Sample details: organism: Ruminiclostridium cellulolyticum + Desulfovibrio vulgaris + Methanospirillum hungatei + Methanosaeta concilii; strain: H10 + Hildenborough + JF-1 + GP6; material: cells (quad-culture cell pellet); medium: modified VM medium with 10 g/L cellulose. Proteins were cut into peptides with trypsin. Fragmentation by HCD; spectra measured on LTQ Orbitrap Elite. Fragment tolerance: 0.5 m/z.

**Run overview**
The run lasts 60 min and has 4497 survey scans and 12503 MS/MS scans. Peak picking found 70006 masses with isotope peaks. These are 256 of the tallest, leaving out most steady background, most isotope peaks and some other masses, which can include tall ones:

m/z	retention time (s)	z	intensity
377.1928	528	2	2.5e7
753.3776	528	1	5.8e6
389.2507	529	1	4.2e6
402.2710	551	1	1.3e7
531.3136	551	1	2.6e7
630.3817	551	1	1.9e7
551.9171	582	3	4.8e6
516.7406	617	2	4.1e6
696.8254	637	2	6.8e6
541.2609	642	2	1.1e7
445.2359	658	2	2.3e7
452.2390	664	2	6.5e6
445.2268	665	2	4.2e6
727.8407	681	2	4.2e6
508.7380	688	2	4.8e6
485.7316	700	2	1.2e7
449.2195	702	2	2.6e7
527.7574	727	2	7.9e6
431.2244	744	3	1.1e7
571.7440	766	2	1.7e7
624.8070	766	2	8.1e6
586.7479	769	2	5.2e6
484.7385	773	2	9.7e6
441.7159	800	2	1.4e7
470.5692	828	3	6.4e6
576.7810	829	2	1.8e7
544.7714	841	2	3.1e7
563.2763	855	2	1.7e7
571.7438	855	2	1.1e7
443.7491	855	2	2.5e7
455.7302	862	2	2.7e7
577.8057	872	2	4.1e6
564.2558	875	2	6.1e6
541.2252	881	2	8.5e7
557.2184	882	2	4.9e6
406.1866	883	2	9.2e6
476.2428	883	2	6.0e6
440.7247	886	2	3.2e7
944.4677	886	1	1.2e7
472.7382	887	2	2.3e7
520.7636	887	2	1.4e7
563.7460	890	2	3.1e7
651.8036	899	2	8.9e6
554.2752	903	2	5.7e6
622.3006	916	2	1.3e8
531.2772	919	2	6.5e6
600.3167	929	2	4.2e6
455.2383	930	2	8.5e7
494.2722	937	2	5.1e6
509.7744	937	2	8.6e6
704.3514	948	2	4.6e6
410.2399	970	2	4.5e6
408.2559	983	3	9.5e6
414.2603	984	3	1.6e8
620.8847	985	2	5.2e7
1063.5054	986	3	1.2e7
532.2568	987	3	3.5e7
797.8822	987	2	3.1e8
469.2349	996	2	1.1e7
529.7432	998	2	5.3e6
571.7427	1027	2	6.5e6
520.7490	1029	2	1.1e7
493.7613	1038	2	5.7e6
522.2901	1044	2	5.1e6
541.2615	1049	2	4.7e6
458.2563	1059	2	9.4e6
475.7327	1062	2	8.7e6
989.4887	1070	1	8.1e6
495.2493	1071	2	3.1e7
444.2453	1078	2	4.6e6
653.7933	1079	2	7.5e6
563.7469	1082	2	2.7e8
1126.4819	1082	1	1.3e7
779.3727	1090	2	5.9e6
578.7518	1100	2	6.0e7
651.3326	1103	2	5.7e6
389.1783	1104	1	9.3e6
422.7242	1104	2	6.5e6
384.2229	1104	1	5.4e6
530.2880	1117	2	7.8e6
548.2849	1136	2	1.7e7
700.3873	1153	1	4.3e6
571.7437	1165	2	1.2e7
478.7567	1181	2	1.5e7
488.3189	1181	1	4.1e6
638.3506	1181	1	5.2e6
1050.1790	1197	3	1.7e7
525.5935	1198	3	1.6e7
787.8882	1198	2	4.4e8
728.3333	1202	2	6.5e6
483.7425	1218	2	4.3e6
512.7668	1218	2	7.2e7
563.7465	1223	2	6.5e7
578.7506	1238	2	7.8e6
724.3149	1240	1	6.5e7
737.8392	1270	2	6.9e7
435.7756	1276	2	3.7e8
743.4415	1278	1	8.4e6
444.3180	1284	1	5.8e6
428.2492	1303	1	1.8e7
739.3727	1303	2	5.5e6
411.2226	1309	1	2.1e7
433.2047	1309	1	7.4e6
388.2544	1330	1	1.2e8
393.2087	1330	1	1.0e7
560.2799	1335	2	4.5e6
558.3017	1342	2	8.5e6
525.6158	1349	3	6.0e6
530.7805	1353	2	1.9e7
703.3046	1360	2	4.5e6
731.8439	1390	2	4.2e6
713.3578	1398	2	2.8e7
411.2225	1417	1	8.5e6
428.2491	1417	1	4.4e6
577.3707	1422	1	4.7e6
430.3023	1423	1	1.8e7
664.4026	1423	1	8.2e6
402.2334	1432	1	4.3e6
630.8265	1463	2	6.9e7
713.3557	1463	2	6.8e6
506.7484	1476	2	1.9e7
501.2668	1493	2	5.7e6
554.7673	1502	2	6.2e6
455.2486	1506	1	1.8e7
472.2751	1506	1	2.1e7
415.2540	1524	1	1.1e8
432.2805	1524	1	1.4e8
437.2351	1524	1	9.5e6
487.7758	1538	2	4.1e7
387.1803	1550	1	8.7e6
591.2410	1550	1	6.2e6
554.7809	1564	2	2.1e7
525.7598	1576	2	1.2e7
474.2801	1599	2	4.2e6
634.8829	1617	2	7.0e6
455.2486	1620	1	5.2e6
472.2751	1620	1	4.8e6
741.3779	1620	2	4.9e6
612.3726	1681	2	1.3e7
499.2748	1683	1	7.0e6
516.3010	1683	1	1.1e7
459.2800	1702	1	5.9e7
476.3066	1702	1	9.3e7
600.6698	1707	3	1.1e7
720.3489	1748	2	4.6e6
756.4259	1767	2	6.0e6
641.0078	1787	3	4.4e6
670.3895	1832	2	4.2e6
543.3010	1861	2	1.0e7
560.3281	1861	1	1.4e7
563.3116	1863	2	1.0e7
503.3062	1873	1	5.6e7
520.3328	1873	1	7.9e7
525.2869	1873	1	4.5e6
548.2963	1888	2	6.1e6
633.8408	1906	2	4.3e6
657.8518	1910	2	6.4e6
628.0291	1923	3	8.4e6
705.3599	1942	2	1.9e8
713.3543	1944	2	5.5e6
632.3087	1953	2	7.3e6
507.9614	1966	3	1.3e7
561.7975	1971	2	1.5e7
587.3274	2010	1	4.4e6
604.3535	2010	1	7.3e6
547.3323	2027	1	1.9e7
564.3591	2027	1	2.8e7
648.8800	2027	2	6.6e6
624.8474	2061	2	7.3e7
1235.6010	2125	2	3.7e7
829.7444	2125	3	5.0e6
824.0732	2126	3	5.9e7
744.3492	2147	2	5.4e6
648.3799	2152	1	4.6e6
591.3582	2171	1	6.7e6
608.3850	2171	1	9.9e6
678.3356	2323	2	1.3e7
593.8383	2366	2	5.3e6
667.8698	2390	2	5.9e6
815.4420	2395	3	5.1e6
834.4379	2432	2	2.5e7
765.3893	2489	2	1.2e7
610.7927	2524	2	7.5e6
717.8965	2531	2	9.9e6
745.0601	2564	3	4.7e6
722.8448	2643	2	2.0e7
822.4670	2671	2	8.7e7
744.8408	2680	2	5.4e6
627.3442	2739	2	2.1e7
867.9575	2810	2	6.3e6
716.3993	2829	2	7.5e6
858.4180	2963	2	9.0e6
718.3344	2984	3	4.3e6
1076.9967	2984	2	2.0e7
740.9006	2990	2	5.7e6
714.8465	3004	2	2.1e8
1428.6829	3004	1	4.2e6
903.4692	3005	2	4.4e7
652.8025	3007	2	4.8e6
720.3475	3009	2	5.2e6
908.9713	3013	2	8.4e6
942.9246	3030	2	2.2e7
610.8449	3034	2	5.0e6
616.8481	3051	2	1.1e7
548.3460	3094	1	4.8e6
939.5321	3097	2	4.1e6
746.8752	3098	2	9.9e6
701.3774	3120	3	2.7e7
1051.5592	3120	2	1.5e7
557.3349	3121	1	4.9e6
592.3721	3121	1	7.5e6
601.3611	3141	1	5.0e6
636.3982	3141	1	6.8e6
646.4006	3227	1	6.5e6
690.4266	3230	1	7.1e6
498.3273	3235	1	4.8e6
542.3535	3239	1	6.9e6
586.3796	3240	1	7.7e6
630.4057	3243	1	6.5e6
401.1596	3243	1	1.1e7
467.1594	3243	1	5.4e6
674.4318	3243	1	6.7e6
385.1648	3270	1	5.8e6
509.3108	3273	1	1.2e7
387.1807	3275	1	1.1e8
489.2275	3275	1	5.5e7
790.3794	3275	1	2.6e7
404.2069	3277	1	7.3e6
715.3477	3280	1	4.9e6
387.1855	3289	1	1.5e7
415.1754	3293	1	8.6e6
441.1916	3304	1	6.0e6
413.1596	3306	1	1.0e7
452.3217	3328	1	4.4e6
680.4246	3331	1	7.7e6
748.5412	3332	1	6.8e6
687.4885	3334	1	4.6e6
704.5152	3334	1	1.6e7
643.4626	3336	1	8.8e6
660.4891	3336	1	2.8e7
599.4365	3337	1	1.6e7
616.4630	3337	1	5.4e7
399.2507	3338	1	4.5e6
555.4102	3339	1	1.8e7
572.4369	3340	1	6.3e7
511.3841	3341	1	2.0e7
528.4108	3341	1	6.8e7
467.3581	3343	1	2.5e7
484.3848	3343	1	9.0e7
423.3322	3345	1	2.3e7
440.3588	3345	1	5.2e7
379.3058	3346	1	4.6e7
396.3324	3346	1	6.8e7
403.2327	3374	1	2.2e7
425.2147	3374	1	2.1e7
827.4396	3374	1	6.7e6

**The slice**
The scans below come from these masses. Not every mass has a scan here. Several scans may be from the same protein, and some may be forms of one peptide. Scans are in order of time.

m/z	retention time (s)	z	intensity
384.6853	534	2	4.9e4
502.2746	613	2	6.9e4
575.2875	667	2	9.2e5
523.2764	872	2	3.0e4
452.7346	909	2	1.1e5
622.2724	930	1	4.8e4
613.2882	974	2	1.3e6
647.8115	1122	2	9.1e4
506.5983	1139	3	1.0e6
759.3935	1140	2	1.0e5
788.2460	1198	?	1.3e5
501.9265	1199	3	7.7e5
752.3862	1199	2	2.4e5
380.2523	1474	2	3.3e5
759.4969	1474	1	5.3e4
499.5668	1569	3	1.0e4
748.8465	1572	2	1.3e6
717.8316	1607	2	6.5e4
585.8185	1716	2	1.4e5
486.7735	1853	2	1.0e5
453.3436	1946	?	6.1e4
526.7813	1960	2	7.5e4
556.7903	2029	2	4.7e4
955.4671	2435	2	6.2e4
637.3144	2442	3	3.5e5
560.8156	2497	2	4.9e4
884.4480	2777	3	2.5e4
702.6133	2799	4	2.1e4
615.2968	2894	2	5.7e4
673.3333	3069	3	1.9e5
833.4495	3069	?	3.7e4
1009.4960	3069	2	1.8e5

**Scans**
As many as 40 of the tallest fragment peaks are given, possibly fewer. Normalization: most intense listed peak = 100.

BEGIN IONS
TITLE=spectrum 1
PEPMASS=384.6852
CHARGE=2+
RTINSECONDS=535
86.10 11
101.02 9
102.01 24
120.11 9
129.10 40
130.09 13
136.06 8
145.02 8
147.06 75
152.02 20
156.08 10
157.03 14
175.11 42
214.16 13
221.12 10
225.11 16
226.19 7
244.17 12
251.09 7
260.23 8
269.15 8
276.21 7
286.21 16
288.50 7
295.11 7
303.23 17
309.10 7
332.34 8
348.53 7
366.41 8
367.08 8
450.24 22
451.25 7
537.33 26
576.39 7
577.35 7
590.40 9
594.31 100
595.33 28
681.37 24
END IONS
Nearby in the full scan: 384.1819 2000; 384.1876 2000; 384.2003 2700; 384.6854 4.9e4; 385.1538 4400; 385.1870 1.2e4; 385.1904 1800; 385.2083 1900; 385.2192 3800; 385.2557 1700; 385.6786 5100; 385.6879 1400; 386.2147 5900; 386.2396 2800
Candidate sequences:
1) SSGSFQR	0.99
From: Heat shock protein, Hsp20 family (DVU_2441, Q729B1, Nitratidesulfovibrio vulgaris)
Matched peaks: 120.11 is F immonium, 147.06 is a2, 157.03 is b2-H2O, 175.11 is y1 or b2, 214.16 is b3-H2O, 269.15 is y4++, 286.21 is y2-NH3, 303.23 is y2, 450.24 is y3, 451.25 is y3 isotope, 537.33 is y4, 594.31 is y5, 595.33 is y5 isotope, 681.37 is y6

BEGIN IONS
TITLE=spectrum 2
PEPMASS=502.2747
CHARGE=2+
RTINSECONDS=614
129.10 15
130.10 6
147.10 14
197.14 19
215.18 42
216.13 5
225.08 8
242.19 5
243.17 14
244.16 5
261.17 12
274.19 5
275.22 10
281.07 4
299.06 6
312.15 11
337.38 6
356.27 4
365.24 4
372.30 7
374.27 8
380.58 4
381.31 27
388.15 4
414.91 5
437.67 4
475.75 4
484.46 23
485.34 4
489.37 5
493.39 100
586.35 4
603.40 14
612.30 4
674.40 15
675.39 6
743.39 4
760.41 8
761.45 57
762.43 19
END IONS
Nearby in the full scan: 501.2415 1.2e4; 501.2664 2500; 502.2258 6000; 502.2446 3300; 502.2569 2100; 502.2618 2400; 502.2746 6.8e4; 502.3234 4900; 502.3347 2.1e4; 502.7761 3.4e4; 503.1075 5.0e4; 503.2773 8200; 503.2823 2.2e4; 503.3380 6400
Candidate sequences:
1) ELSANDVKK	0.99
From: Phenylalanine--tRNA ligase alpha subunit (pheS, B8I1X0)
Matched peaks: 129.10 is y1-H2O, 147.10 is y1, 215.18 is a2, 225.08 is b2-H2O, 243.17 is b2, 275.22 is y2, 312.15 is b3-H2O, 356.27 is y3-H2O, 374.27 is y3, 381.31 is y7++, 489.37 is y4, 493.39 is p-H2O++, 586.35 is y5-NH3, 603.40 is y5, 612.30 is b6-H2O, 674.40 is y6, 675.39 is y6 isotope, 743.39 is y7-H2O, 761.45 is y7, 762.43 is y7 isotope

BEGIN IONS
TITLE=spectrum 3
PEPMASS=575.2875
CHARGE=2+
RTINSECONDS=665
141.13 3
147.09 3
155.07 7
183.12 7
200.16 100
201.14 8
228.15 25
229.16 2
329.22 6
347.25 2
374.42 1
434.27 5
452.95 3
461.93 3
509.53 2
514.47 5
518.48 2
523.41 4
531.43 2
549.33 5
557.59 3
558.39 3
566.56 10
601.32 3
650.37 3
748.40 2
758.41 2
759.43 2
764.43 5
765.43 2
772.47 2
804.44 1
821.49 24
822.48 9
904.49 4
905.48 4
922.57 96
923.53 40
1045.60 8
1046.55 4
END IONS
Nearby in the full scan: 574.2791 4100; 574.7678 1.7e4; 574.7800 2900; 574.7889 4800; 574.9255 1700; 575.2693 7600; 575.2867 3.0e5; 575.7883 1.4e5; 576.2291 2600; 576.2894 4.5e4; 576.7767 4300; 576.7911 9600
Candidate sequences:
1) NITGNTDSTVK	0.90
From: Penicillin-binding protein 1A (Ccel_2876, B8I870)
Matched peaks: 147.09 is y1, 200.16 is a2, 228.15 is b2, 347.25 is y3, 434.27 is y4, 461.93 is y9++, 531.43 is y5-H2O, 549.33 is y5, 566.56 is p-H2O++, 601.32 is b6, 650.37 is y6, 764.43 is y7, 765.43 is y7 isotope, 804.44 is y8-NH3, 821.49 is y8, 822.48 is y8 isotope, 922.57 is y9, 923.53 is y9 isotope

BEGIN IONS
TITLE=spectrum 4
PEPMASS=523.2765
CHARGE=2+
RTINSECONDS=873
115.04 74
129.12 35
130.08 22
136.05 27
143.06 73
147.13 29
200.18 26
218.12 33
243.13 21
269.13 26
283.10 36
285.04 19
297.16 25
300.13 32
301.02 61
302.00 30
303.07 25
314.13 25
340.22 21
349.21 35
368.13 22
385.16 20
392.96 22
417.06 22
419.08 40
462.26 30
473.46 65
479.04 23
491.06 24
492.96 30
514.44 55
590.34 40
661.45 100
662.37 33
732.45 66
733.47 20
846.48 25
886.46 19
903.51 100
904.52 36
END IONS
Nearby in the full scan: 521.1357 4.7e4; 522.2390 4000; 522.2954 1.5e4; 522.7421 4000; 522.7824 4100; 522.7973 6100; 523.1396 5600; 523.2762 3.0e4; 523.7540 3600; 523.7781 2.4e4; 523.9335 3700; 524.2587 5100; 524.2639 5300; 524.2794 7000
Candidate sequences:
1) AAGNAAQLMAK	0.99
From: Large ribosomal subunit protein uL2 (rplB, B8I7Y2)
Matched peaks: 115.04 is a2, 129.12 is y1-H2O, 143.06 is b2, 147.13 is y1, 200.18 is b3 or y2-H2O, 218.12 is y2, 297.16 is b4-NH3, 314.13 is b4, 349.21 is y3, 368.13 is b5-NH3, 385.16 is b5, 462.26 is y4, 514.44 is p-H2O++, 590.34 is y5, 661.45 is y6, 662.37 is y6 isotope, 732.45 is y7, 733.47 is y7 isotope, 846.48 is y8, 886.46 is y9-NH3, 903.51 is y9, 904.52 is y9 isotope

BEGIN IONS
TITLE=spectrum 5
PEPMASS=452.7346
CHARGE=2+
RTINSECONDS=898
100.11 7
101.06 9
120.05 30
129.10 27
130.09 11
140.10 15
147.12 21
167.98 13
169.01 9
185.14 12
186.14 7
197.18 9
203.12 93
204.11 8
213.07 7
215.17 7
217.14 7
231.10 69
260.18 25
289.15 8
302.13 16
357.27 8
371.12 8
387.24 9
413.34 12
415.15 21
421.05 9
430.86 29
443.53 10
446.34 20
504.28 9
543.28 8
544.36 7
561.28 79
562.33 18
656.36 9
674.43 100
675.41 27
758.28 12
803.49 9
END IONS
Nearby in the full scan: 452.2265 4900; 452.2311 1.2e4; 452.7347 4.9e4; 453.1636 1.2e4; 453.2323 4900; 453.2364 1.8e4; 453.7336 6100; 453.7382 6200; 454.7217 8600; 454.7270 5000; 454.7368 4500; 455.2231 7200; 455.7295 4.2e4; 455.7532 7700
Candidate sequences:
1) TEIDGELK	0.99
From: Acetylglutamate kinase (argB, B8I8A5)
Matched peaks: 129.10 is y1-H2O, 147.12 is y1, 203.12 is a2, 213.07 is b2-H2O, 231.10 is b2, 260.18 is y2, 371.12 is y3-H2O, 446.34 is y4, 543.28 is y5-H2O, 561.28 is y5, 562.33 is y5 isotope, 656.36 is y6-H2O, 674.43 is y6, 675.41 is y6 isotope, 758.28 is b7, 803.49 is y7

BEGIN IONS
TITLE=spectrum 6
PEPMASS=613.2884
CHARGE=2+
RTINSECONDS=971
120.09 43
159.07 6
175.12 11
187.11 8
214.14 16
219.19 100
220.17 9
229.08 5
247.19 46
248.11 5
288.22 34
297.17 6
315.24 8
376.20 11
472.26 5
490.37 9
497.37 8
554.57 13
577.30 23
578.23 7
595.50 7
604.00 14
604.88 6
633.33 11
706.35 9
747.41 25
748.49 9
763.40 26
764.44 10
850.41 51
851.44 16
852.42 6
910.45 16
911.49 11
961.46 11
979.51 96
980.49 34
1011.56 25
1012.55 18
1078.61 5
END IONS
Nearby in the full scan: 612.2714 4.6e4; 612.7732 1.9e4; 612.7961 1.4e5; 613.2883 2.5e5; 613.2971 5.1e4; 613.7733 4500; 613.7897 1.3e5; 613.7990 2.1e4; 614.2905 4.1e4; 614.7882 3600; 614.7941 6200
Candidate sequences:
1) FVESGESSDIR	0.99
From: Large ribosomal subunit protein uL2 (rplB, B8I7Y2)
Matched peaks: 175.12 is y1, 219.19 is a2, 229.08 is b2-H2O, 247.19 is b2, 288.22 is y2, 376.20 is b3, 472.26 is y4-H2O, 490.37 is y4 or y9++, 577.30 is y5, 578.23 is y5 isotope, 706.35 is y6, 763.40 is y7, 764.44 is y7 isotope, 850.41 is y8, 851.44 is y8 isotope, 961.46 is y9-H2O, 979.51 is y9, 980.49 is y9 isotope, 1078.61 is y10

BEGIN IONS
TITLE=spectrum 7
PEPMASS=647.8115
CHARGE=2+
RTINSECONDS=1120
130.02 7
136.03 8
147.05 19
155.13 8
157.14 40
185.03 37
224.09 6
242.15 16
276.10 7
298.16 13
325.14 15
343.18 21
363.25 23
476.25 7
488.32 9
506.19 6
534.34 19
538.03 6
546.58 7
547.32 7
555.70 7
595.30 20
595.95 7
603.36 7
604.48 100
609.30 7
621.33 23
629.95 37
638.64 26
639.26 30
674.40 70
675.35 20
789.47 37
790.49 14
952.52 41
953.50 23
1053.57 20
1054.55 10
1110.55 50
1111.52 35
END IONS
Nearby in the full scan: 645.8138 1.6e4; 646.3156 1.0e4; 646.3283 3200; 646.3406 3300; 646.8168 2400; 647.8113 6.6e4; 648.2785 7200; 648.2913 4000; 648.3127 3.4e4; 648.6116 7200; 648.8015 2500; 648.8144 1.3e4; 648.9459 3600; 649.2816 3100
Candidate sequences:
1) SPGTYDPTLSEK	0.99
From: Penicillin-binding protein 1A (Ccel_2876, B8I870)
Matched peaks: 130.02 is y1-NH3, 136.03 is Y immonium, 147.05 is y1, 157.14 is a2, 185.03 is b2, 224.09 is b3-H2O, 242.15 is b3, 276.10 is y2, 325.14 is b4-H2O, 343.18 is b4, 363.25 is y3, 476.25 is y4, 488.32 is b5-H2O, 506.19 is b5, 555.70 is y10++, 595.30 is y11-H2O++, 603.36 is b6-H2O, 604.48 is y11++, 621.33 is b6, 639.26 is p-H2O++, 674.40 is y6, 675.35 is y6 isotope, 789.47 is y7, 790.49 is y7 isotope, 952.52 is y8, 953.50 is y8 isotope, 1053.57 is y9, 1054.55 is y9 isotope, 1110.55 is y10, 1111.52 is y10 isotope

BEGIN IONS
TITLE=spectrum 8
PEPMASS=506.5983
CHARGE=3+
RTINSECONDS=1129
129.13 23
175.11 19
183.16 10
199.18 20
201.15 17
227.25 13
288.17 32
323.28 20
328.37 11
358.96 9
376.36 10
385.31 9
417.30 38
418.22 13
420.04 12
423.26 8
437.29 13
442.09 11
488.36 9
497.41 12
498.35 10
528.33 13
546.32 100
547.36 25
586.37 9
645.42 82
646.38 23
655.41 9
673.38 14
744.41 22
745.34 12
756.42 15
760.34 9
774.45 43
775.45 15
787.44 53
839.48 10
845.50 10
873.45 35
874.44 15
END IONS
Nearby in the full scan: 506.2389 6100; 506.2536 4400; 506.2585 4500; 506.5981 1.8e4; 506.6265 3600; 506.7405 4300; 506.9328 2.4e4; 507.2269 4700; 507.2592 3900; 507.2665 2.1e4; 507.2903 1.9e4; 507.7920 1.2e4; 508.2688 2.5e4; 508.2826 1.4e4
Candidate sequences:
1) IKEAGSSAEVEELR	0.99
From: Phenylalanine--tRNA ligase alpha subunit (pheS, B8I1X0)
Matched peaks: 175.11 is y1, 288.17 is y2, 323.28 is y5++, 328.37 is b7-H2O++, 417.30 is y3, 418.22 is y3 isotope, 423.26 is y7++, 437.29 is b9++, 528.33 is y4-H2O, 546.32 is y4, 547.36 is y4 isotope, 586.37 is b6, 645.42 is y5, 646.38 is y5 isotope, 655.41 is b7-H2O, 673.38 is b7, 744.41 is b8, 745.34 is b8 isotope, 756.42 is y6-H2O, 774.45 is y6, 775.45 is y6 isotope, 845.50 is y7, 873.45 is b9, 874.44 is b9 isotope

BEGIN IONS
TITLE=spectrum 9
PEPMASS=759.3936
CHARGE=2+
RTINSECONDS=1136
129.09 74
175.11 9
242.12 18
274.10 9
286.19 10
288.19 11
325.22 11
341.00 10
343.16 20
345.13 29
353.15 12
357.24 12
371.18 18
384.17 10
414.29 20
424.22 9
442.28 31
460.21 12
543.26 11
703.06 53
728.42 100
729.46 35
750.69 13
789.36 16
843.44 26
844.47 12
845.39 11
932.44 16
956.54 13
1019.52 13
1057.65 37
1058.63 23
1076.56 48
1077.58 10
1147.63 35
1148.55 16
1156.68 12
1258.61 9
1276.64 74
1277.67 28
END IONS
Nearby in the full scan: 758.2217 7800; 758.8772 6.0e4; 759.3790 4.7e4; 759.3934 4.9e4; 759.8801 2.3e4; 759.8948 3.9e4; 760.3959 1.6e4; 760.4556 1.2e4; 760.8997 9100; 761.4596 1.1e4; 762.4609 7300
Candidate sequences:
1) IKEAGSSAEVEELR	0.99
From: Phenylalanine--tRNA ligase alpha subunit (pheS, B8I1X0)
Matched peaks: 175.11 is y1, 242.12 is b2, 288.19 is y2, 343.16 is a3, 353.15 is b3-H2O, 371.18 is b3, 414.29 is a4, 424.22 is b4-H2O, 442.28 is b4, 703.06 is y13++, 750.69 is p-H2O++, 932.44 is y8, 1019.52 is y9, 1076.56 is y10, 1077.58 is y10 isotope, 1147.63 is y11, 1148.55 is y11 isotope, 1258.61 is y12-H2O, 1276.64 is y12, 1277.67 is y12 isotope

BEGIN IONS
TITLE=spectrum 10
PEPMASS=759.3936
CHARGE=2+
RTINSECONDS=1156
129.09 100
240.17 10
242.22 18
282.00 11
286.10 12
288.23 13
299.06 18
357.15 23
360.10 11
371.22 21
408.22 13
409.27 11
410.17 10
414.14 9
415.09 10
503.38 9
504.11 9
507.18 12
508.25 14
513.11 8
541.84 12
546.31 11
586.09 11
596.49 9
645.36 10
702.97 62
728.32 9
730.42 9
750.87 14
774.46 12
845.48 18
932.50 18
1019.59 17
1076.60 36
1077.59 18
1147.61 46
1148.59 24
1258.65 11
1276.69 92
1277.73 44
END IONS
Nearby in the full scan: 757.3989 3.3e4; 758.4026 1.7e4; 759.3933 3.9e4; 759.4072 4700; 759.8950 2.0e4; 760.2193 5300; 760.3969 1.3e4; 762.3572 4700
The same precursor as scan 9 and at about the same time. Shared peaks include that scan's b3, y2, y8, y9, y10, y11, y12 and y13++.
Candidate sequences:
1) IKEAGSSAEVEELR	0.99
From: Phenylalanine--tRNA ligase alpha subunit (pheS, B8I1X0)
Matched peaks: 242.22 is b2, 288.23 is y2, 371.22 is b3, 546.31 is y4, 645.36 is y5, 702.97 is y13++, 774.46 is y6, 845.48 is y7, 932.50 is y8, 1019.59 is y9, 1076.60 is y10, 1077.59 is y10 isotope, 1147.61 is y11, 1148.59 is y11 isotope, 1258.65 is y12-H2O, 1276.69 is y12, 1277.73 is y12 isotope

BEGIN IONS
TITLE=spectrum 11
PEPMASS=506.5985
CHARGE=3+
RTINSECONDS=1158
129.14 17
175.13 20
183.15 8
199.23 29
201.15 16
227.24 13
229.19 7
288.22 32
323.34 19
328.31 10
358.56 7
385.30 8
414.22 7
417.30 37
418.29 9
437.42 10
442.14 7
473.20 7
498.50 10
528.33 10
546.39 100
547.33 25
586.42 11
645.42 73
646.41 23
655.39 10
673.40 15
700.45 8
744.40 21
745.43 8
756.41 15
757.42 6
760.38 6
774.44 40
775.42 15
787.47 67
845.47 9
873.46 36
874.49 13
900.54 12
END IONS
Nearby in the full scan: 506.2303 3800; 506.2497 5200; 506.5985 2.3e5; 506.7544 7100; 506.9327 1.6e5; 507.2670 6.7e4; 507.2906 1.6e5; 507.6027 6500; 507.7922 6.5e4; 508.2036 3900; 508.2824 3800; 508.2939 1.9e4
The same precursor as scan 8 and at about the same time. Shared peaks include that scan's y1, y2, y3, y4, y5, y5++, y6 and y7.
Candidate sequences:
1) IKEAGSSAEVEELR	0.99
From: Phenylalanine--tRNA ligase alpha subunit (pheS, B8I1X0)
Matched peaks: 175.13 is y1, 288.22 is y2, 323.34 is y5++, 328.31 is b7-H2O++, 417.30 is y3, 418.29 is y3 isotope, 437.42 is b9++, 528.33 is y4-H2O, 546.39 is y4, 547.33 is y4 isotope, 586.42 is b6, 645.42 is y5, 646.41 is y5 isotope, 655.39 is b7-H2O, 673.40 is b7, 744.40 is b8, 745.43 is b8 isotope, 756.41 is y6-H2O, 774.44 is y6, 775.42 is y6 isotope, 845.47 is y7, 873.46 is b9, 874.49 is b9 isotope

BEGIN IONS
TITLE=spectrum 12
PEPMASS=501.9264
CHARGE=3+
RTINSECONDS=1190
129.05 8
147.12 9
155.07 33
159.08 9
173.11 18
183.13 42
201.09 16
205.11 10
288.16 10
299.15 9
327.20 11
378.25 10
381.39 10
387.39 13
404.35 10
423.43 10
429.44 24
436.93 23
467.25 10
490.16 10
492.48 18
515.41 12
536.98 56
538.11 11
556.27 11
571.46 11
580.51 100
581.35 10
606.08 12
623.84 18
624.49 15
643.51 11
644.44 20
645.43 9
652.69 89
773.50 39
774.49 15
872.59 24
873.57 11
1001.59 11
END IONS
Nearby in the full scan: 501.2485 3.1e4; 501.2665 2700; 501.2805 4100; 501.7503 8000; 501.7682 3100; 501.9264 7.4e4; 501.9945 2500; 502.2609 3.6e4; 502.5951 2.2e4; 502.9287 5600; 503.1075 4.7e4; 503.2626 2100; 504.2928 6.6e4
Candidate sequences:
1) EAGSSAEVEELRVK	0.99
From: Phenylalanine--tRNA ligase alpha subunit (pheS, B8I1X0)
Matched peaks: 147.12 is y1, 173.11 is a2, 183.13 is b2-H2O, 201.09 is b2, 327.20 is b4-H2O, 387.39 is y6++ or y10+++, 436.93 is y7++, 492.48 is y8-H2O++, 515.41 is y4, 536.98 is y9++, 571.46 is y10-H2O++, 580.51 is y10++, 623.84 is y11++, 643.51 is y12-H2O++, 644.44 is y5, 645.43 is y5 isotope, 652.69 is y12++, 773.50 is y6, 774.49 is y6 isotope, 872.59 is y7, 873.57 is y7 isotope, 1001.59 is y8

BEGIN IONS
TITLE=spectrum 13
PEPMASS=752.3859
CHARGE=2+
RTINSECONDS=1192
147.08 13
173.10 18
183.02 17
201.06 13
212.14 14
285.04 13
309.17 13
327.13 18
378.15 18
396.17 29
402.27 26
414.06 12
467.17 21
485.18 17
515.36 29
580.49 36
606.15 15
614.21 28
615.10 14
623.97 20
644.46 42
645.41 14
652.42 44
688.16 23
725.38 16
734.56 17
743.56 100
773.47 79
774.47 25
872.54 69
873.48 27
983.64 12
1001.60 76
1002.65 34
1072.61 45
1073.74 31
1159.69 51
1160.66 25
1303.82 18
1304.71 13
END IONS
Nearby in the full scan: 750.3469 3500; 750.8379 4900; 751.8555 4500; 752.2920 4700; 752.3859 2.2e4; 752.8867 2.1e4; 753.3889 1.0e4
Same neutral mass as scan 12, at another charge and at about the same time. Shared peaks include scan 12's y4, y5, y6, y7, y8, y10++, y11++ and y12++.
Candidate sequences:
1) EAGSSAEVEELRVK	0.99
From: Phenylalanine--tRNA ligase alpha subunit (pheS, B8I1X0)
Matched peaks: 147.08 is y1, 173.10 is a2, 183.02 is b2-H2O, 201.06 is b2, 327.13 is b4-H2O, 402.27 is y3, 414.06 is b5-H2O, 485.18 is b6-H2O, 515.36 is y4, 580.49 is y10++, 614.21 is b7-H2O, 615.10 is b7-H2O isotope, 623.97 is y11++, 644.46 is y5, 645.41 is y5 isotope, 652.42 is y12++, 688.16 is y13++, 743.56 is p-H2O++, 773.47 is y6, 774.47 is y6 isotope, 872.54 is y7, 873.48 is y7 isotope, 983.64 is y8-H2O, 1001.60 is y8, 1002.65 is y8 isotope, 1072.61 is y9, 1073.74 is y9 isotope, 1159.69 is y10, 1160.66 is y10 isotope, 1303.82 is y12, 1304.71 is y12 isotope

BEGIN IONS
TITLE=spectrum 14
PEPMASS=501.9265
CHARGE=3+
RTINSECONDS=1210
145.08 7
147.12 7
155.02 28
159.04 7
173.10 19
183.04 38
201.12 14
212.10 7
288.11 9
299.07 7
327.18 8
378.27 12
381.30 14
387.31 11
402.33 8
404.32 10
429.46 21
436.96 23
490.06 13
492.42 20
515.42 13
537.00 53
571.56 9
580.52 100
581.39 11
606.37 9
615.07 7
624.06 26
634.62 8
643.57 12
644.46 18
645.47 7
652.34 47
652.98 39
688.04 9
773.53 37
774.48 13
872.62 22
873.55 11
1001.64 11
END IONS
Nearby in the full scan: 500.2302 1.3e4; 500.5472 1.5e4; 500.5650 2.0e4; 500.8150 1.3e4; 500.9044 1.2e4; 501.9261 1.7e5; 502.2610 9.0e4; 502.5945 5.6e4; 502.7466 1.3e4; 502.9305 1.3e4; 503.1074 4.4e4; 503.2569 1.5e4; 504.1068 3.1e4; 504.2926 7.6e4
Same precursor as scan 12 and at about the same time. The peaks in common include scan 12's y6, y7, y7++, y8, y9++, y10++, y11++ and y12++.
Candidate sequences:
1) EAGSSAEVEELRVK	0.99
From: Phenylalanine--tRNA ligase alpha subunit (pheS, B8I1X0)
Matched peaks: 147.12 is y1, 173.10 is a2, 183.04 is b2-H2O, 201.12 is b2, 327.18 is b4-H2O, 387.31 is y6++ or y10+++, 402.33 is y3, 436.96 is y7++, 492.42 is y8-H2O++, 515.42 is y4, 537.00 is y9++, 571.56 is y10-H2O++, 580.52 is y10++, 615.07 is y11-H2O++, 624.06 is y11++, 643.57 is y12-H2O++, 644.46 is y5, 645.47 is y5 isotope, 652.34 is y12++, 688.04 is y13++, 773.53 is y6, 774.48 is y6 isotope, 872.62 is y7, 873.55 is y7 isotope, 1001.64 is y8

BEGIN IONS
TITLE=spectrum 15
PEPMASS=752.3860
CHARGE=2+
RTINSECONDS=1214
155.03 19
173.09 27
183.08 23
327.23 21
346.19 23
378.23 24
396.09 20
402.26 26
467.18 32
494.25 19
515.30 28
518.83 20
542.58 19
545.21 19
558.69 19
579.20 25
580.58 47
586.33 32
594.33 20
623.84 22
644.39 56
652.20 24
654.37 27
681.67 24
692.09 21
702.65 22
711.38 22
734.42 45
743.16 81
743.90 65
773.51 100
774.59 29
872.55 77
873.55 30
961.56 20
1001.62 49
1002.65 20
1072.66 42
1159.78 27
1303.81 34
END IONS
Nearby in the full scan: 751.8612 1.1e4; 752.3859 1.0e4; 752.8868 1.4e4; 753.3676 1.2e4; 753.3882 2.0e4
The same neutral mass as scan 12, in a different charge state and at about the same time. The peaks in common include scan 12's y4, y5, y6, y7, y8, y10++ and y11++.
Candidate sequences:
1) EAGSSAEVEELRVK	0.99
From: Phenylalanine--tRNA ligase alpha subunit (pheS, B8I1X0)
Matched peaks: 173.09 is a2, 183.08 is b2-H2O, 327.23 is b4-H2O, 402.26 is y3, 515.30 is y4, 580.58 is y10++, 623.84 is y11++, 644.39 is y5, 743.16 is p-H2O++, 773.51 is y6, 774.59 is y6 isotope, 872.55 is y7, 873.55 is y7 isotope, 961.56 is a10, 1001.62 is y8, 1002.65 is y8 isotope, 1072.66 is y9, 1159.78 is y10, 1303.81 is y12

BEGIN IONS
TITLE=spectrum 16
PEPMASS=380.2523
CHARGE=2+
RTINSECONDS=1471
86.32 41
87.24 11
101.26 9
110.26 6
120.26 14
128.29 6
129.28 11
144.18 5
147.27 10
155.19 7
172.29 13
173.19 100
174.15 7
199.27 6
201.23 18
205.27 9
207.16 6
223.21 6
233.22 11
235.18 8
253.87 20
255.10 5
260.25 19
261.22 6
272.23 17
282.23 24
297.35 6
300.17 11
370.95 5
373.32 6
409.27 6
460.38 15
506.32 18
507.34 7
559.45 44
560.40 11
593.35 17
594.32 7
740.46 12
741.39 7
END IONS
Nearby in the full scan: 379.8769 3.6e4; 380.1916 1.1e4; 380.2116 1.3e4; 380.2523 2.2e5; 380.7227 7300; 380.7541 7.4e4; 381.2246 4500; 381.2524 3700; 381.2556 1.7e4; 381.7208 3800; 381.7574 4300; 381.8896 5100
Candidate sequences:
1) TVVSLLK	0.98
From: Ig domain protein group 2 domain protein (Ccel_2642, B8I6X4)
Matched peaks: 86.32 is L/I immonium, 147.27 is y1, 173.19 is a2, 201.23 is b2, 260.25 is y2, 272.23 is a3, 282.23 is b3-H2O, 300.17 is b3, 373.32 is y3, 460.38 is y4, 559.45 is y5, 560.40 is y5 isotope

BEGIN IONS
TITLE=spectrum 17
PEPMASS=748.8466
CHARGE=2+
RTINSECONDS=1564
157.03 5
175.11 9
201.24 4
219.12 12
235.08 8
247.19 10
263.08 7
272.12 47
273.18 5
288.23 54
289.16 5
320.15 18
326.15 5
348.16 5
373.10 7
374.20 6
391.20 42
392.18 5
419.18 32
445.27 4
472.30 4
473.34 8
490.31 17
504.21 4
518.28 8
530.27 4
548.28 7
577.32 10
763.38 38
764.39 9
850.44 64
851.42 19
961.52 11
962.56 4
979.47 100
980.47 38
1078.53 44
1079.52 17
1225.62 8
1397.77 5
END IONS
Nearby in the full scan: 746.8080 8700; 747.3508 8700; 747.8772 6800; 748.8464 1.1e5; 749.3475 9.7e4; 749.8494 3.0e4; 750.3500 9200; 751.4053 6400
Relative to scan 6, this peptide measures about 271.12 Da heavier. Recurring here: scan 6's y1, y2, y5, y7, y8, y9 and y10. Moved by the same mass: scan 6's b2 to 518.28 (b5 here).
Candidate sequences:
1) VGDFVESGESSDIR	0.99
From: Large ribosomal subunit protein uL2 (rplB, B8I7Y2)
Matched peaks: 157.03 is b2, 175.11 is y1, 272.12 is b3, 288.23 is y2, 391.20 is a4, 419.18 is b4, 472.30 is y4-H2O, 473.34 is y4-NH3, 490.31 is y4 or a5, 518.28 is b5, 577.32 is y5, 763.38 is y7, 764.39 is y7 isotope, 850.44 is y8, 851.42 is y8 isotope, 961.52 is y9-H2O, 962.56 is y9-H2O isotope, 979.47 is y9, 980.47 is y9 isotope, 1078.53 is y10, 1079.52 is y10 isotope, 1225.62 is y11, 1397.77 is y13

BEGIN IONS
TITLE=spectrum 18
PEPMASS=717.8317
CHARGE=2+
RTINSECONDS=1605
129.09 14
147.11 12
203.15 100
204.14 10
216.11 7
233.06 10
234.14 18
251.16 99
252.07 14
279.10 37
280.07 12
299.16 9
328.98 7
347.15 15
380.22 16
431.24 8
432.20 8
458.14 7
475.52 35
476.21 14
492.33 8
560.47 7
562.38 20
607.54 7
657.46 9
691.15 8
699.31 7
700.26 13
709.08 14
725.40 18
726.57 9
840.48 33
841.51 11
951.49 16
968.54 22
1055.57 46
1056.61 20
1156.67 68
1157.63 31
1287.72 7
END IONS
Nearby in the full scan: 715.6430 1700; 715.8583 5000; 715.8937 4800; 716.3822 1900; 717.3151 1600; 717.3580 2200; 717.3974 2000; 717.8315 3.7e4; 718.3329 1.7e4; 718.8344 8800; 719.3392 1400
Candidate sequences:
1) FMTSQDYSQLSK	0.99
From: Large ribosomal subunit protein uL2 (rplB, B8I7Y2)
Matched peaks: 129.09 is y1-H2O, 147.11 is y1, 216.11 is y2-H2O, 234.14 is y2, 251.16 is a2, 279.10 is b2, 347.15 is y3, 380.22 is b3, 475.52 is y4, 562.38 is y5, 709.08 is p-H2O++, 725.40 is y6, 726.57 is y6 isotope, 840.48 is y7, 841.51 is y7 isotope, 951.49 is y8-NH3, 968.54 is y8, 1055.57 is y9, 1056.61 is y9 isotope, 1156.67 is y10, 1157.63 is y10 isotope, 1287.72 is y11

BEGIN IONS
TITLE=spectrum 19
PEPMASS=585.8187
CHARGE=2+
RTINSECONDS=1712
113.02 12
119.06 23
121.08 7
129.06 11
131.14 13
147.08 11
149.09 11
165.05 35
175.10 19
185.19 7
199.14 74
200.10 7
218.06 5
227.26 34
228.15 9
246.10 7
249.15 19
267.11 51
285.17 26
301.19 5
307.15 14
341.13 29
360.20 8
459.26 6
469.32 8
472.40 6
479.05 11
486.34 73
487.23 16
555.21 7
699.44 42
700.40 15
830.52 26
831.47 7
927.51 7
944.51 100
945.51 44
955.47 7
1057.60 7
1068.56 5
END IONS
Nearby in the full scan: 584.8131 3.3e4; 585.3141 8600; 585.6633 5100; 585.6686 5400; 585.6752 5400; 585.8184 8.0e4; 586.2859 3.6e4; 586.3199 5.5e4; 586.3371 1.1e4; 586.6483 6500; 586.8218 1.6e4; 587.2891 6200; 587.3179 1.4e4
Candidate sequences:
1) IINMNVPVDR	0.99
From: Heat shock protein, Hsp20 family (DVU_2441, Q729B1, Nitratidesulfovibrio vulgaris)
Matched peaks: 175.10 is y1, 199.14 is a2, 227.26 is b2, 341.13 is b3, 469.32 is y4-NH3, 472.40 is b4, 486.34 is y4, 487.23 is y4 isotope, 699.44 is y6, 700.40 is y6 isotope, 830.52 is y7, 831.47 is y7 isotope, 927.51 is y8-NH3, 944.51 is y8, 945.51 is y8 isotope, 1057.60 is y9

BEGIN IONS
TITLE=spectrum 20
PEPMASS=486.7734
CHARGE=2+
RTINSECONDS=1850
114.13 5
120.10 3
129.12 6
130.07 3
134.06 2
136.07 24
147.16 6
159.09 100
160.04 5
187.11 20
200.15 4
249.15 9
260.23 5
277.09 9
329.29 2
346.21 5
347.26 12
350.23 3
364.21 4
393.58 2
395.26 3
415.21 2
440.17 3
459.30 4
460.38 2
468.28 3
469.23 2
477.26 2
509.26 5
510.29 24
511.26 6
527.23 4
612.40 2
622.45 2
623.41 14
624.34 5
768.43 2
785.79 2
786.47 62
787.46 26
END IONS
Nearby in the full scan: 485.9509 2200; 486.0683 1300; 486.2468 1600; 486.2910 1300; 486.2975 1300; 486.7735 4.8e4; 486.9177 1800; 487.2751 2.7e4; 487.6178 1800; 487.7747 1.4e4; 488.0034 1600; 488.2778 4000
Candidate sequences:
1) SVYLYSLK	0.99
From: Pyrrolo-quinoline quinone (Ccel_0300, B8I5A7)
Matched peaks: 129.12 is y1-H2O, 136.07 is Y immonium, 147.16 is y1, 159.09 is a2, 187.11 is b2, 260.23 is y2, 329.29 is y3-H2O, 347.26 is y3, 350.23 is b3, 510.29 is y4, 511.26 is y4 isotope, 623.41 is y5, 624.34 is y5 isotope, 768.43 is y6-H2O, 786.47 is y6, 787.46 is y6 isotope

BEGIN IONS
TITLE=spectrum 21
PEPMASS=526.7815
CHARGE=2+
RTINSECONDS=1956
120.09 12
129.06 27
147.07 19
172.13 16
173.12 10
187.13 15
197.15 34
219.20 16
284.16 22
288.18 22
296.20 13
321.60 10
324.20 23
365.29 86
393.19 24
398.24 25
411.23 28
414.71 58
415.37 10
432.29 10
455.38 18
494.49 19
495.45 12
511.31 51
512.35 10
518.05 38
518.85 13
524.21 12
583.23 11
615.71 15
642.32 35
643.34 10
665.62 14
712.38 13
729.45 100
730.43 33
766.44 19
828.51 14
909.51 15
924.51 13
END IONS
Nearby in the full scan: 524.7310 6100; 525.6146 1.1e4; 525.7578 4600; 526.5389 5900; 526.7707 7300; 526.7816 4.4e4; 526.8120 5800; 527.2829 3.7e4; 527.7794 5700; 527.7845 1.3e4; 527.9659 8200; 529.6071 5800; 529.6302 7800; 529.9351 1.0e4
Candidate sequences:
1) (pyro)-QIVSMLNHK	0.99
From: Acetylglutamate kinase (argB, B8I8A5)
Matched peaks: 129.06 is y1-H2O, 147.07 is y1, 197.15 is a2, 284.16 is y2, 296.20 is a3, 321.60 is y5++, 324.20 is b3, 365.29 is y6++, 393.19 is b4-H2O, 398.24 is y3, 411.23 is b4, 414.71 is y7++, 511.31 is y4, 512.35 is y4 isotope, 518.05 is p-H2O++, 524.21 is b5-H2O, 642.32 is y5, 643.34 is y5 isotope, 712.38 is y6-NH3, 729.45 is y6, 730.43 is y6 isotope, 828.51 is y7, 924.51 is y8-NH3

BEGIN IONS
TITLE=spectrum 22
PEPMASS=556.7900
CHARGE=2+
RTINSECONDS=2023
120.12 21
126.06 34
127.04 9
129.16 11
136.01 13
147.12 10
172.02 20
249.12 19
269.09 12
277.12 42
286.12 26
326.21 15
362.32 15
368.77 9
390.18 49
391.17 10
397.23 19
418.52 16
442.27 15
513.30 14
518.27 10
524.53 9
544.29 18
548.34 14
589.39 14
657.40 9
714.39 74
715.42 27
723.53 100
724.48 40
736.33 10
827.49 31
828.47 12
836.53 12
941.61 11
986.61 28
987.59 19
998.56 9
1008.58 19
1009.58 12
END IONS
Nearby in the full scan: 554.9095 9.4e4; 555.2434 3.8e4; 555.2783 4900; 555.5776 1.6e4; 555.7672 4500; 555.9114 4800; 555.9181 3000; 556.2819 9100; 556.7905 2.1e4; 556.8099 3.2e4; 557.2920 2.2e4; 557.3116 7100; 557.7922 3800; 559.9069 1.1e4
Candidate sequences:
1) NGNIGLFSYK	0.99
From: Ig domain protein group 2 domain protein (Ccel_2642, B8I6X4)
Matched peaks: 120.12 is F immonium, 129.16 is y1-H2O, 136.01 is Y immonium, 147.12 is y1, 172.02 is b2, 269.09 is b3-NH3, 286.12 is b3, 397.23 is y3, 544.29 is y4, 657.40 is y5, 714.39 is y6, 715.42 is y6 isotope, 827.49 is y7, 828.47 is y7 isotope, 941.61 is y8, 998.56 is y9

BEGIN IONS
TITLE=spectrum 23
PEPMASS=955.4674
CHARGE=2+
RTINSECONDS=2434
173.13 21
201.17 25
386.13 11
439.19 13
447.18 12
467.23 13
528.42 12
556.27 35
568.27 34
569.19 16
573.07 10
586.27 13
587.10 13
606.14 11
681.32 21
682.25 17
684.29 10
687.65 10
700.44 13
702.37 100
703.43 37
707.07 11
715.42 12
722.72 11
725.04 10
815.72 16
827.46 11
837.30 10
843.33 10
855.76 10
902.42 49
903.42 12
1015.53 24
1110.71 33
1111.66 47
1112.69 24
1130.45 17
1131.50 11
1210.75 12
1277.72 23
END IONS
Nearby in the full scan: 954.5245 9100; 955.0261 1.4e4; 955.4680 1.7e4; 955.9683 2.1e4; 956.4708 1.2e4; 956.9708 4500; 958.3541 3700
Candidate sequences:
1) SLSSGSNFDISLPGTHYK	0.90
From: Phenylalanine--tRNA ligase alpha subunit (pheS, B8I1X0)
Matched peaks: 173.13 is a2, 201.17 is b2, 447.18 is y3, 684.29 is y6-H2O, 702.37 is y6, 703.43 is y6 isotope, 855.76 is y16++, 902.42 is y8, 903.42 is y8 isotope, 1015.53 is y9, 1130.45 is y10, 1131.50 is y10 isotope, 1277.72 is y11

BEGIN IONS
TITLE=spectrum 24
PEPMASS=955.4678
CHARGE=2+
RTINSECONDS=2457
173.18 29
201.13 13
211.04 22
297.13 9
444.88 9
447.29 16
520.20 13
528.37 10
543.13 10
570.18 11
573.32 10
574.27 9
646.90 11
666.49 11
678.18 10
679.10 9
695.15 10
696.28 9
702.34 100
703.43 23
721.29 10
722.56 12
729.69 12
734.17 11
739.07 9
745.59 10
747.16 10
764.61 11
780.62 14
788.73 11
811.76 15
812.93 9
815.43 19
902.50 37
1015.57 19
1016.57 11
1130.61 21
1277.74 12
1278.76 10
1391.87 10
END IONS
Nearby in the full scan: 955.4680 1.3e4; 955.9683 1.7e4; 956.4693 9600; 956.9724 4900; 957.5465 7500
The same precursor as scan 23 and at about the same time. Recurring here: that scan's b2, y3, y6, y8, y9, y10 and y11.
Candidate sequences:
1) SLSSGSNFDISLPGTHYK	0.99
From: Phenylalanine--tRNA ligase alpha subunit (pheS, B8I1X0)
Matched peaks: 173.18 is a2, 201.13 is b2, 447.29 is y3, 702.34 is y6, 703.43 is y6 isotope, 815.43 is y7, 902.50 is y8, 1015.57 is y9, 1016.57 is y9 isotope, 1130.61 is y10, 1277.74 is y11, 1278.76 is y11 isotope

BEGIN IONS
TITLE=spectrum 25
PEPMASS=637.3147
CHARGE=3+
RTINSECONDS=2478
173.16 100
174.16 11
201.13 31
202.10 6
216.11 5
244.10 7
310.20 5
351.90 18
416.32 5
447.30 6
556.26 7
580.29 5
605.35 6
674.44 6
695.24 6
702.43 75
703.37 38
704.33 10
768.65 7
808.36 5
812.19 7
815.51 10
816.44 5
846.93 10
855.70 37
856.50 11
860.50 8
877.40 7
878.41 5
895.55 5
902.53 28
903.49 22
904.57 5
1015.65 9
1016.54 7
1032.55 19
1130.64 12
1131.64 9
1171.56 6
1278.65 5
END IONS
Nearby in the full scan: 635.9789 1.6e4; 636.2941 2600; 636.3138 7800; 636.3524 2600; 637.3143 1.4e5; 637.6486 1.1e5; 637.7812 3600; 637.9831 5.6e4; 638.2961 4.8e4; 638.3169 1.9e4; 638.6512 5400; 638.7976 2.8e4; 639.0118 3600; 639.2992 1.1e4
Same neutral mass as scan 24, at another charge and at about the same time. The peaks in common include that scan's b2, y3, y6, y7, y8, y9 and y10.
Candidate sequences:
1) SLSSGSNFDISLPGTHYK	0.99
From: Phenylalanine--tRNA ligase alpha subunit (pheS, B8I1X0)
Matched peaks: 173.16 is a2, 201.13 is b2, 310.20 is y2, 351.90 is y6++, 447.30 is y3, 702.43 is y6, 703.37 is y6 isotope, 768.65 is y14++, 812.19 is y15++, 815.51 is y7, 816.44 is y7 isotope, 855.70 is y16++, 877.40 is b9-H2O, 895.55 is b9, 902.53 is y8, 1015.65 is y9, 1016.54 is y9 isotope, 1130.64 is y10, 1131.64 is y10 isotope

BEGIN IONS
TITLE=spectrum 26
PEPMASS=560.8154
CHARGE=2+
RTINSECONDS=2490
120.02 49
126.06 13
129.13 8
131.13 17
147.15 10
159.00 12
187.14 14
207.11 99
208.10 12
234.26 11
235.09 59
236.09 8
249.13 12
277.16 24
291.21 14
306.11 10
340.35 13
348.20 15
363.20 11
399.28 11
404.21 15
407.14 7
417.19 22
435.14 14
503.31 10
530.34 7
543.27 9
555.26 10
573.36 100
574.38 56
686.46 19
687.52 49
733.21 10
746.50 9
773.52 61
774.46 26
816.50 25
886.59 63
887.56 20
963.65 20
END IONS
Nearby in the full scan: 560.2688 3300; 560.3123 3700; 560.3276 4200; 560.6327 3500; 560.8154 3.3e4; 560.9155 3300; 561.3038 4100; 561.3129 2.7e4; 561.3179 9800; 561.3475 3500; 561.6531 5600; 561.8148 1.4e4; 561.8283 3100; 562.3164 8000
Candidate sequences:
1) SFLSIPIESK	0.99
From: Uncharacterized protein (Ccel_1446, B8I1X4)
Matched peaks: 120.02 is F immonium, 129.13 is y1-H2O, 147.15 is y1, 207.11 is a2, 234.26 is y2, 235.09 is b2, 348.20 is b3, 363.20 is y3, 407.14 is a4, 417.19 is b4-H2O, 530.34 is b5-H2O, 573.36 is y5, 686.46 is y6, 773.52 is y7, 774.46 is y7 isotope, 886.59 is y8, 887.56 is b8

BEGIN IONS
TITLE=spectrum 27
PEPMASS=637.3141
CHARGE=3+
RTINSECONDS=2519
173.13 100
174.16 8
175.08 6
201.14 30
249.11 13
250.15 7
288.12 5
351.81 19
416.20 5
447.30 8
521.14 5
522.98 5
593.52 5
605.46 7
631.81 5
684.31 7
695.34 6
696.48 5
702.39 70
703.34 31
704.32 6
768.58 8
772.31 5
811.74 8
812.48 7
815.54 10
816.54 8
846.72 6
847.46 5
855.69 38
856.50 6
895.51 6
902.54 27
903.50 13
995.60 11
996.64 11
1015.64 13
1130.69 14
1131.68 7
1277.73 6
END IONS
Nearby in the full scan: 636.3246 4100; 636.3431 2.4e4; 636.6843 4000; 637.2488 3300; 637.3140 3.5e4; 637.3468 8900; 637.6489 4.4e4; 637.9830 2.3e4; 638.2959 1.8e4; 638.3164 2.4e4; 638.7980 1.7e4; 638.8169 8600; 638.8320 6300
Same neutral mass as scan 23, at another charge. Shared peaks include scan 23's b2, y3, y6, y8, y9, y10, y11 and y16++.
Candidate sequences:
1) SLSSGSNFDISLPGTHYK	0.99
From: Phenylalanine--tRNA ligase alpha subunit (pheS, B8I1X0)
Matched peaks: 173.13 is a2, 201.14 is b2, 288.12 is b3, 351.81 is y6++, 447.30 is y3, 605.46 is y5, 702.39 is y6, 703.34 is y6 isotope, 768.58 is y14++, 811.74 is y15++, 815.54 is y7, 855.69 is y16++, 895.51 is b9, 902.54 is y8, 903.50 is y8 isotope, 1015.64 is y9, 1130.69 is y10, 1131.68 is y10 isotope, 1277.73 is y11

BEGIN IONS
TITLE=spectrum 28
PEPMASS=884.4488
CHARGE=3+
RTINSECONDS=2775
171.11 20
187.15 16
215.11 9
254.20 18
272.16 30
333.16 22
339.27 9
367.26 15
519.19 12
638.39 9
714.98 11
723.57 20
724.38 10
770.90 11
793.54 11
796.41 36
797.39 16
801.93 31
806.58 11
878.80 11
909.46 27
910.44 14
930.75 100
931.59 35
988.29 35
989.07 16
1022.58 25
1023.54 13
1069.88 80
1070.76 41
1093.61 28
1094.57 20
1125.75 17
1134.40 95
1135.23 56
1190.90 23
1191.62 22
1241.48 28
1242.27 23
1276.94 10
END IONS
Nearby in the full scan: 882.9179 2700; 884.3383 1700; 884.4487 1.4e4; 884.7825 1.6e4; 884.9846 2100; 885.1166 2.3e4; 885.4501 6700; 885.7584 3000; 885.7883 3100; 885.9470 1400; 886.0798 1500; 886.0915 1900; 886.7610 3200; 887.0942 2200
Candidate sequences:
1) VATIEYDPNRTANIALLNYADGEK	0.99
From: Large ribosomal subunit protein uL2 (rplB, B8I7Y2)
Matched peaks: 171.11 is b2, 254.20 is b3-H2O, 272.16 is b3, 333.16 is y3, 339.27 is b6++, 367.26 is b4-H2O, 519.19 is y5, 723.57 is b13++, 770.90 is b14-H2O++, 796.41 is y7, 797.39 is y7 isotope, 806.58 is b15-H2O++, 878.80 is p-H2O+++, 909.46 is y8, 910.44 is y8 isotope, 930.75 is y17++, 988.29 is y18++, 1022.58 is y9, 1023.54 is y9 isotope, 1069.88 is y19++, 1093.61 is y10, 1094.57 is y10 isotope, 1134.40 is y20++, 1190.90 is y21++, 1241.48 is y22++, 1276.94 is y23++

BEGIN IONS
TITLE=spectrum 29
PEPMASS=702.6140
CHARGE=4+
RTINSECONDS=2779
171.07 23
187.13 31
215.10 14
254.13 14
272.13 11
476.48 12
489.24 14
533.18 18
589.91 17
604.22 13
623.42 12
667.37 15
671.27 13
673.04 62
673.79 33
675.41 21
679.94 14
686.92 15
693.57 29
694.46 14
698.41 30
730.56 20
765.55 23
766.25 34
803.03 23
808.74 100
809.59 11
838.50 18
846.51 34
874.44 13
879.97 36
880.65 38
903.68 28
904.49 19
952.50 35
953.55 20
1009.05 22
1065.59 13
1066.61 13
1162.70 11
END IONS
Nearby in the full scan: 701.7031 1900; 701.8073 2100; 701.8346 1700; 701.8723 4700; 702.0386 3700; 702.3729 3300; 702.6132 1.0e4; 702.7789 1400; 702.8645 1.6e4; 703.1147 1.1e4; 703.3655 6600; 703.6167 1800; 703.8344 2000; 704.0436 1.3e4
Compared with scan 28, the neutral mass is about 156.10 Da heavier. Recurring here: that scan's b2 and b3. Moved by the same mass: that scan's y3 to 489.24 (y4 here), y5 to 675.41 (y6 here), y7 to 952.50 (y8 here), y8 to 1065.59 (y9 here).
Candidate sequences:
1) VATIEYDPNRTANIALLNYADGEKR	0.99
From: Large ribosomal subunit protein uL2 (rplB, B8I7Y2)
Matched peaks: 171.07 is b2, 254.13 is b3-H2O, 272.13 is b3, 489.24 is y4, 589.91 is y10++, 604.22 is y5, 673.04 is y18+++ or y12-H2O++, 675.41 is y6, 698.41 is p-H2O++++, 765.55 is y20+++ or y14-H2O++, 808.74 is y21+++, 838.50 is y7, 846.51 is y22+++, 879.97 is y23+++, 952.50 is y8, 953.55 is y8 isotope, 1065.59 is y9

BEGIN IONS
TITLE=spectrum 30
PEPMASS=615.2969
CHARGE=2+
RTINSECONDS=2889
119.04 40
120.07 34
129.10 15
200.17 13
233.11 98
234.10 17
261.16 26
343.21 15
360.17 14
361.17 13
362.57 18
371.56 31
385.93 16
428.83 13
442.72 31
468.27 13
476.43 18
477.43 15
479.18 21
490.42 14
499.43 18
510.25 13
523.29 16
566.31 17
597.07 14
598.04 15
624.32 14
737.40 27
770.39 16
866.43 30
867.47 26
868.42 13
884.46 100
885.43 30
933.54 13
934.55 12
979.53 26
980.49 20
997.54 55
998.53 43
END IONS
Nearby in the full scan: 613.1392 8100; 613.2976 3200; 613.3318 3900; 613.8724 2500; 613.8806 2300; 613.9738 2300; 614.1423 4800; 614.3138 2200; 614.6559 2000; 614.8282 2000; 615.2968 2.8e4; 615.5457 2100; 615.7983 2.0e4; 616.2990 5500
Candidate sequences:
1) IFTGM(ox)GFNIVD	0.99
From: Phenylalanine--tRNA ligase alpha subunit (pheS, B8I1X0)
Matched peaks: 120.07 is F immonium, 233.11 is y2, 261.16 is b2, 566.31 is b5, 770.39 is b7, 866.43 is b8-H2O, 868.42 is y8, 884.46 is b8, 885.43 is b8 isotope, 979.53 is b9-H2O, 997.54 is b9, 998.53 is b9 isotope

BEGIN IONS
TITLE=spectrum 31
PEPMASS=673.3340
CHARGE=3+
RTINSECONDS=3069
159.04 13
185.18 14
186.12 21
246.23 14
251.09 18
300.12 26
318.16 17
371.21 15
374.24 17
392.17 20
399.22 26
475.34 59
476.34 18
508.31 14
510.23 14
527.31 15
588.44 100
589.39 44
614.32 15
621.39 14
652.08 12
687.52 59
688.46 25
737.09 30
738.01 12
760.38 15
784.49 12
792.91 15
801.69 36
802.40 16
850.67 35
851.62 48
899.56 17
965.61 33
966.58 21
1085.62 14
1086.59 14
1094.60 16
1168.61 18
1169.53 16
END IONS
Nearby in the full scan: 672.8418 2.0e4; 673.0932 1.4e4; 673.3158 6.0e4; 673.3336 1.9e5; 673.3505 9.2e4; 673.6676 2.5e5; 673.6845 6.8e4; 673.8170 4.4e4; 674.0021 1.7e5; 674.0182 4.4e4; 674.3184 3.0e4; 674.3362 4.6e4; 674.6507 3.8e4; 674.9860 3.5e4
Candidate sequences:
1) ANNVQSYFEDYVLTQVK	0.99
From: Penicillin-binding protein 1A (Ccel_2876, B8I870)
Matched peaks: 186.12 is b2, 246.23 is y2, 300.12 is b3, 371.21 is a4, 374.24 is y3, 399.22 is b4, 475.34 is y4, 476.34 is y4 isotope, 510.23 is b5-NH3, 527.31 is b5, 588.44 is y5, 589.39 is y5 isotope, 614.32 is b6, 621.39 is y10++, 687.52 is y6, 688.46 is y6 isotope, 760.38 is b7-NH3, 801.69 is y13-H2O++, 850.67 is y7, 965.61 is y8, 966.58 is y8 isotope, 1094.60 is y9, 1168.61 is b10, 1169.53 is b10 isotope

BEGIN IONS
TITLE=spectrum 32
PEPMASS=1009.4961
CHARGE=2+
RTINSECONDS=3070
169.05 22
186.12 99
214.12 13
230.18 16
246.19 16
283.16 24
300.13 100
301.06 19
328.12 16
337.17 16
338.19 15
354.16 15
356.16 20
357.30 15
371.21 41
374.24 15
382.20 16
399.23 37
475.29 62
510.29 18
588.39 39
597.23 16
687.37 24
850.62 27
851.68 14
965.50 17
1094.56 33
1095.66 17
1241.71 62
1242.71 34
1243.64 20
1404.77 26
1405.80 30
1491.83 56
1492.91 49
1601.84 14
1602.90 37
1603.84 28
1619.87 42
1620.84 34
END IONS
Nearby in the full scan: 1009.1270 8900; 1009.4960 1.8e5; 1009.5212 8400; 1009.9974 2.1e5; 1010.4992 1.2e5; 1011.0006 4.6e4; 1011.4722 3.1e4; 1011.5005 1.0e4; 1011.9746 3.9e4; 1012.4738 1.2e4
Same neutral mass as scan 31, in a different charge state and at about the same time. The peaks in common include that scan's y2, y3, y4, y5, y6, y7, y8 and y9.
Candidate sequences:
1) ANNVQSYFEDYVLTQVK	0.99
From: Penicillin-binding protein 1A (Ccel_2876, B8I870)
Matched peaks: 169.05 is b2-NH3, 186.12 is b2, 246.19 is y2, 283.16 is b3-NH3, 300.13 is b3, 356.16 is y3-H2O, 371.21 is a4, 374.24 is y3, 382.20 is b4-NH3, 399.23 is b4, 475.29 is y4, 510.29 is b5-NH3, 588.39 is y5, 597.23 is b6-NH3, 687.37 is y6, 850.62 is y7, 851.68 is y7 isotope, 965.50 is y8, 1094.56 is y9, 1095.66 is y9 isotope, 1241.71 is y10, 1242.71 is y10 isotope, 1404.77 is y11, 1491.83 is y12, 1492.91 is y12 isotope, 1601.84 is y13-H2O, 1619.87 is y13, 1620.84 is y13 isotope

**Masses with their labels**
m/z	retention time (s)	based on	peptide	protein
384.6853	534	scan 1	SSGSFQR	Heat shock protein, Hsp20 family (Q729B1)
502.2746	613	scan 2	ELSANDVKK	pheS
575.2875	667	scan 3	NITGNTDSTVK	Penicillin-binding protein 1A (B8I870)
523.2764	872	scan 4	AAGNAAQLMAK	rplB
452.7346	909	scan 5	TEIDGELK	argB
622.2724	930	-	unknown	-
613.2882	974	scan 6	FVESGESSDIR	rplB
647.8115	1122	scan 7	SPGTYDPTLSEK	Penicillin-binding protein 1A (B8I870)
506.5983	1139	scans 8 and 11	IKEAGSSAEVEELR	pheS
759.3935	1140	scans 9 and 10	IKEAGSSAEVEELR	pheS
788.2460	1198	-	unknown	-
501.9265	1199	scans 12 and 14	EAGSSAEVEELRVK	pheS
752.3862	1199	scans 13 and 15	EAGSSAEVEELRVK	pheS
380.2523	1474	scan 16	TVVSLLK	Ig domain protein group 2 domain protein (B8I6X4)
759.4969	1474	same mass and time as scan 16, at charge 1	TVVSLLK	Ig domain protein group 2 domain protein (B8I6X4)
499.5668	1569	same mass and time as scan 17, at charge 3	VGDFVESGESSDIR	rplB
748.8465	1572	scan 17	VGDFVESGESSDIR	rplB
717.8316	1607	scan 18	FMTSQDYSQLSK	rplB
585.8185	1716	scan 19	IINMNVPVDR	Heat shock protein, Hsp20 family (Q729B1)
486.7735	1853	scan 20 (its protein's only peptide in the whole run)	SVYLYSLK	Pyrrolo-quinoline quinone (B8I5A7) (rests on one peptide)
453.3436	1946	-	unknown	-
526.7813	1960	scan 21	(pyro)-QIVSMLNHK	argB
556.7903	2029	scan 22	NGNIGLFSYK	Ig domain protein group 2 domain protein (B8I6X4)
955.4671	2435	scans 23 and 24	SLSSGSNFDISLPGTHYK	pheS
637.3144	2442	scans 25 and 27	SLSSGSNFDISLPGTHYK	pheS
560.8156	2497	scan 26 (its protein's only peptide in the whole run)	SFLSIPIESK	Uncharacterized protein (B8I1X4) (rests on one peptide)
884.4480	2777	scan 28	VATIEYDPNRTANIALLNYADGEK	rplB
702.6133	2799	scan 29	VATIEYDPNRTANIALLNYADGEKR	rplB
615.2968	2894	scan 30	IFTGM(ox)GFNIVD	pheS
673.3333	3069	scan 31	ANNVQSYFEDYVLTQVK	Penicillin-binding protein 1A (B8I870)
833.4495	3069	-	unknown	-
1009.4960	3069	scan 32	ANNVQSYFEDYVLTQVK	Penicillin-binding protein 1A (B8I870)

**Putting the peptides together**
- Scans 1 and 19: 2 peptides of Heat shock protein, Hsp20 family (DVU_2441, Q729B1, Nitratidesulfovibrio vulgaris). These scans cover residues 89-105 of its 136 residues.
- Scans 2, 8, 9, 10, 11, 12, 13, 14, 15, 23, 24, 25, 27 and 30: 5 peptides of Phenylalanine--tRNA ligase alpha subunit (pheS, B8I1X0). These scans cover residues 16-31, 78-104 and 121-131 of its 343 residues.
- Scans 3, 7, 31 and 32: 3 peptides of Penicillin-binding protein 1A (Ccel_2876, B8I870). These scans cover residues 159-169, 236-247 and 295-311 of its 861 residues.
- Scans 4, 6, 17, 18, 28 and 29: 6 peptides of Large ribosomal subunit protein uL2 (rplB, B8I7Y2). These scans cover residues 15-26, 78-102, 112-125 and 157-167 of its 277 residues.
- Scans 5 and 21: 2 peptides of Acetylglutamate kinase (argB, B8I8A5). These scans cover residues 109-117 and 139-146 of its 303 residues.
- Scans 16 and 22: 2 peptides of Ig domain protein group 2 domain protein (Ccel_2642, B8I6X4). These scans cover residues 68-77 and 134-140 of its 889 residues.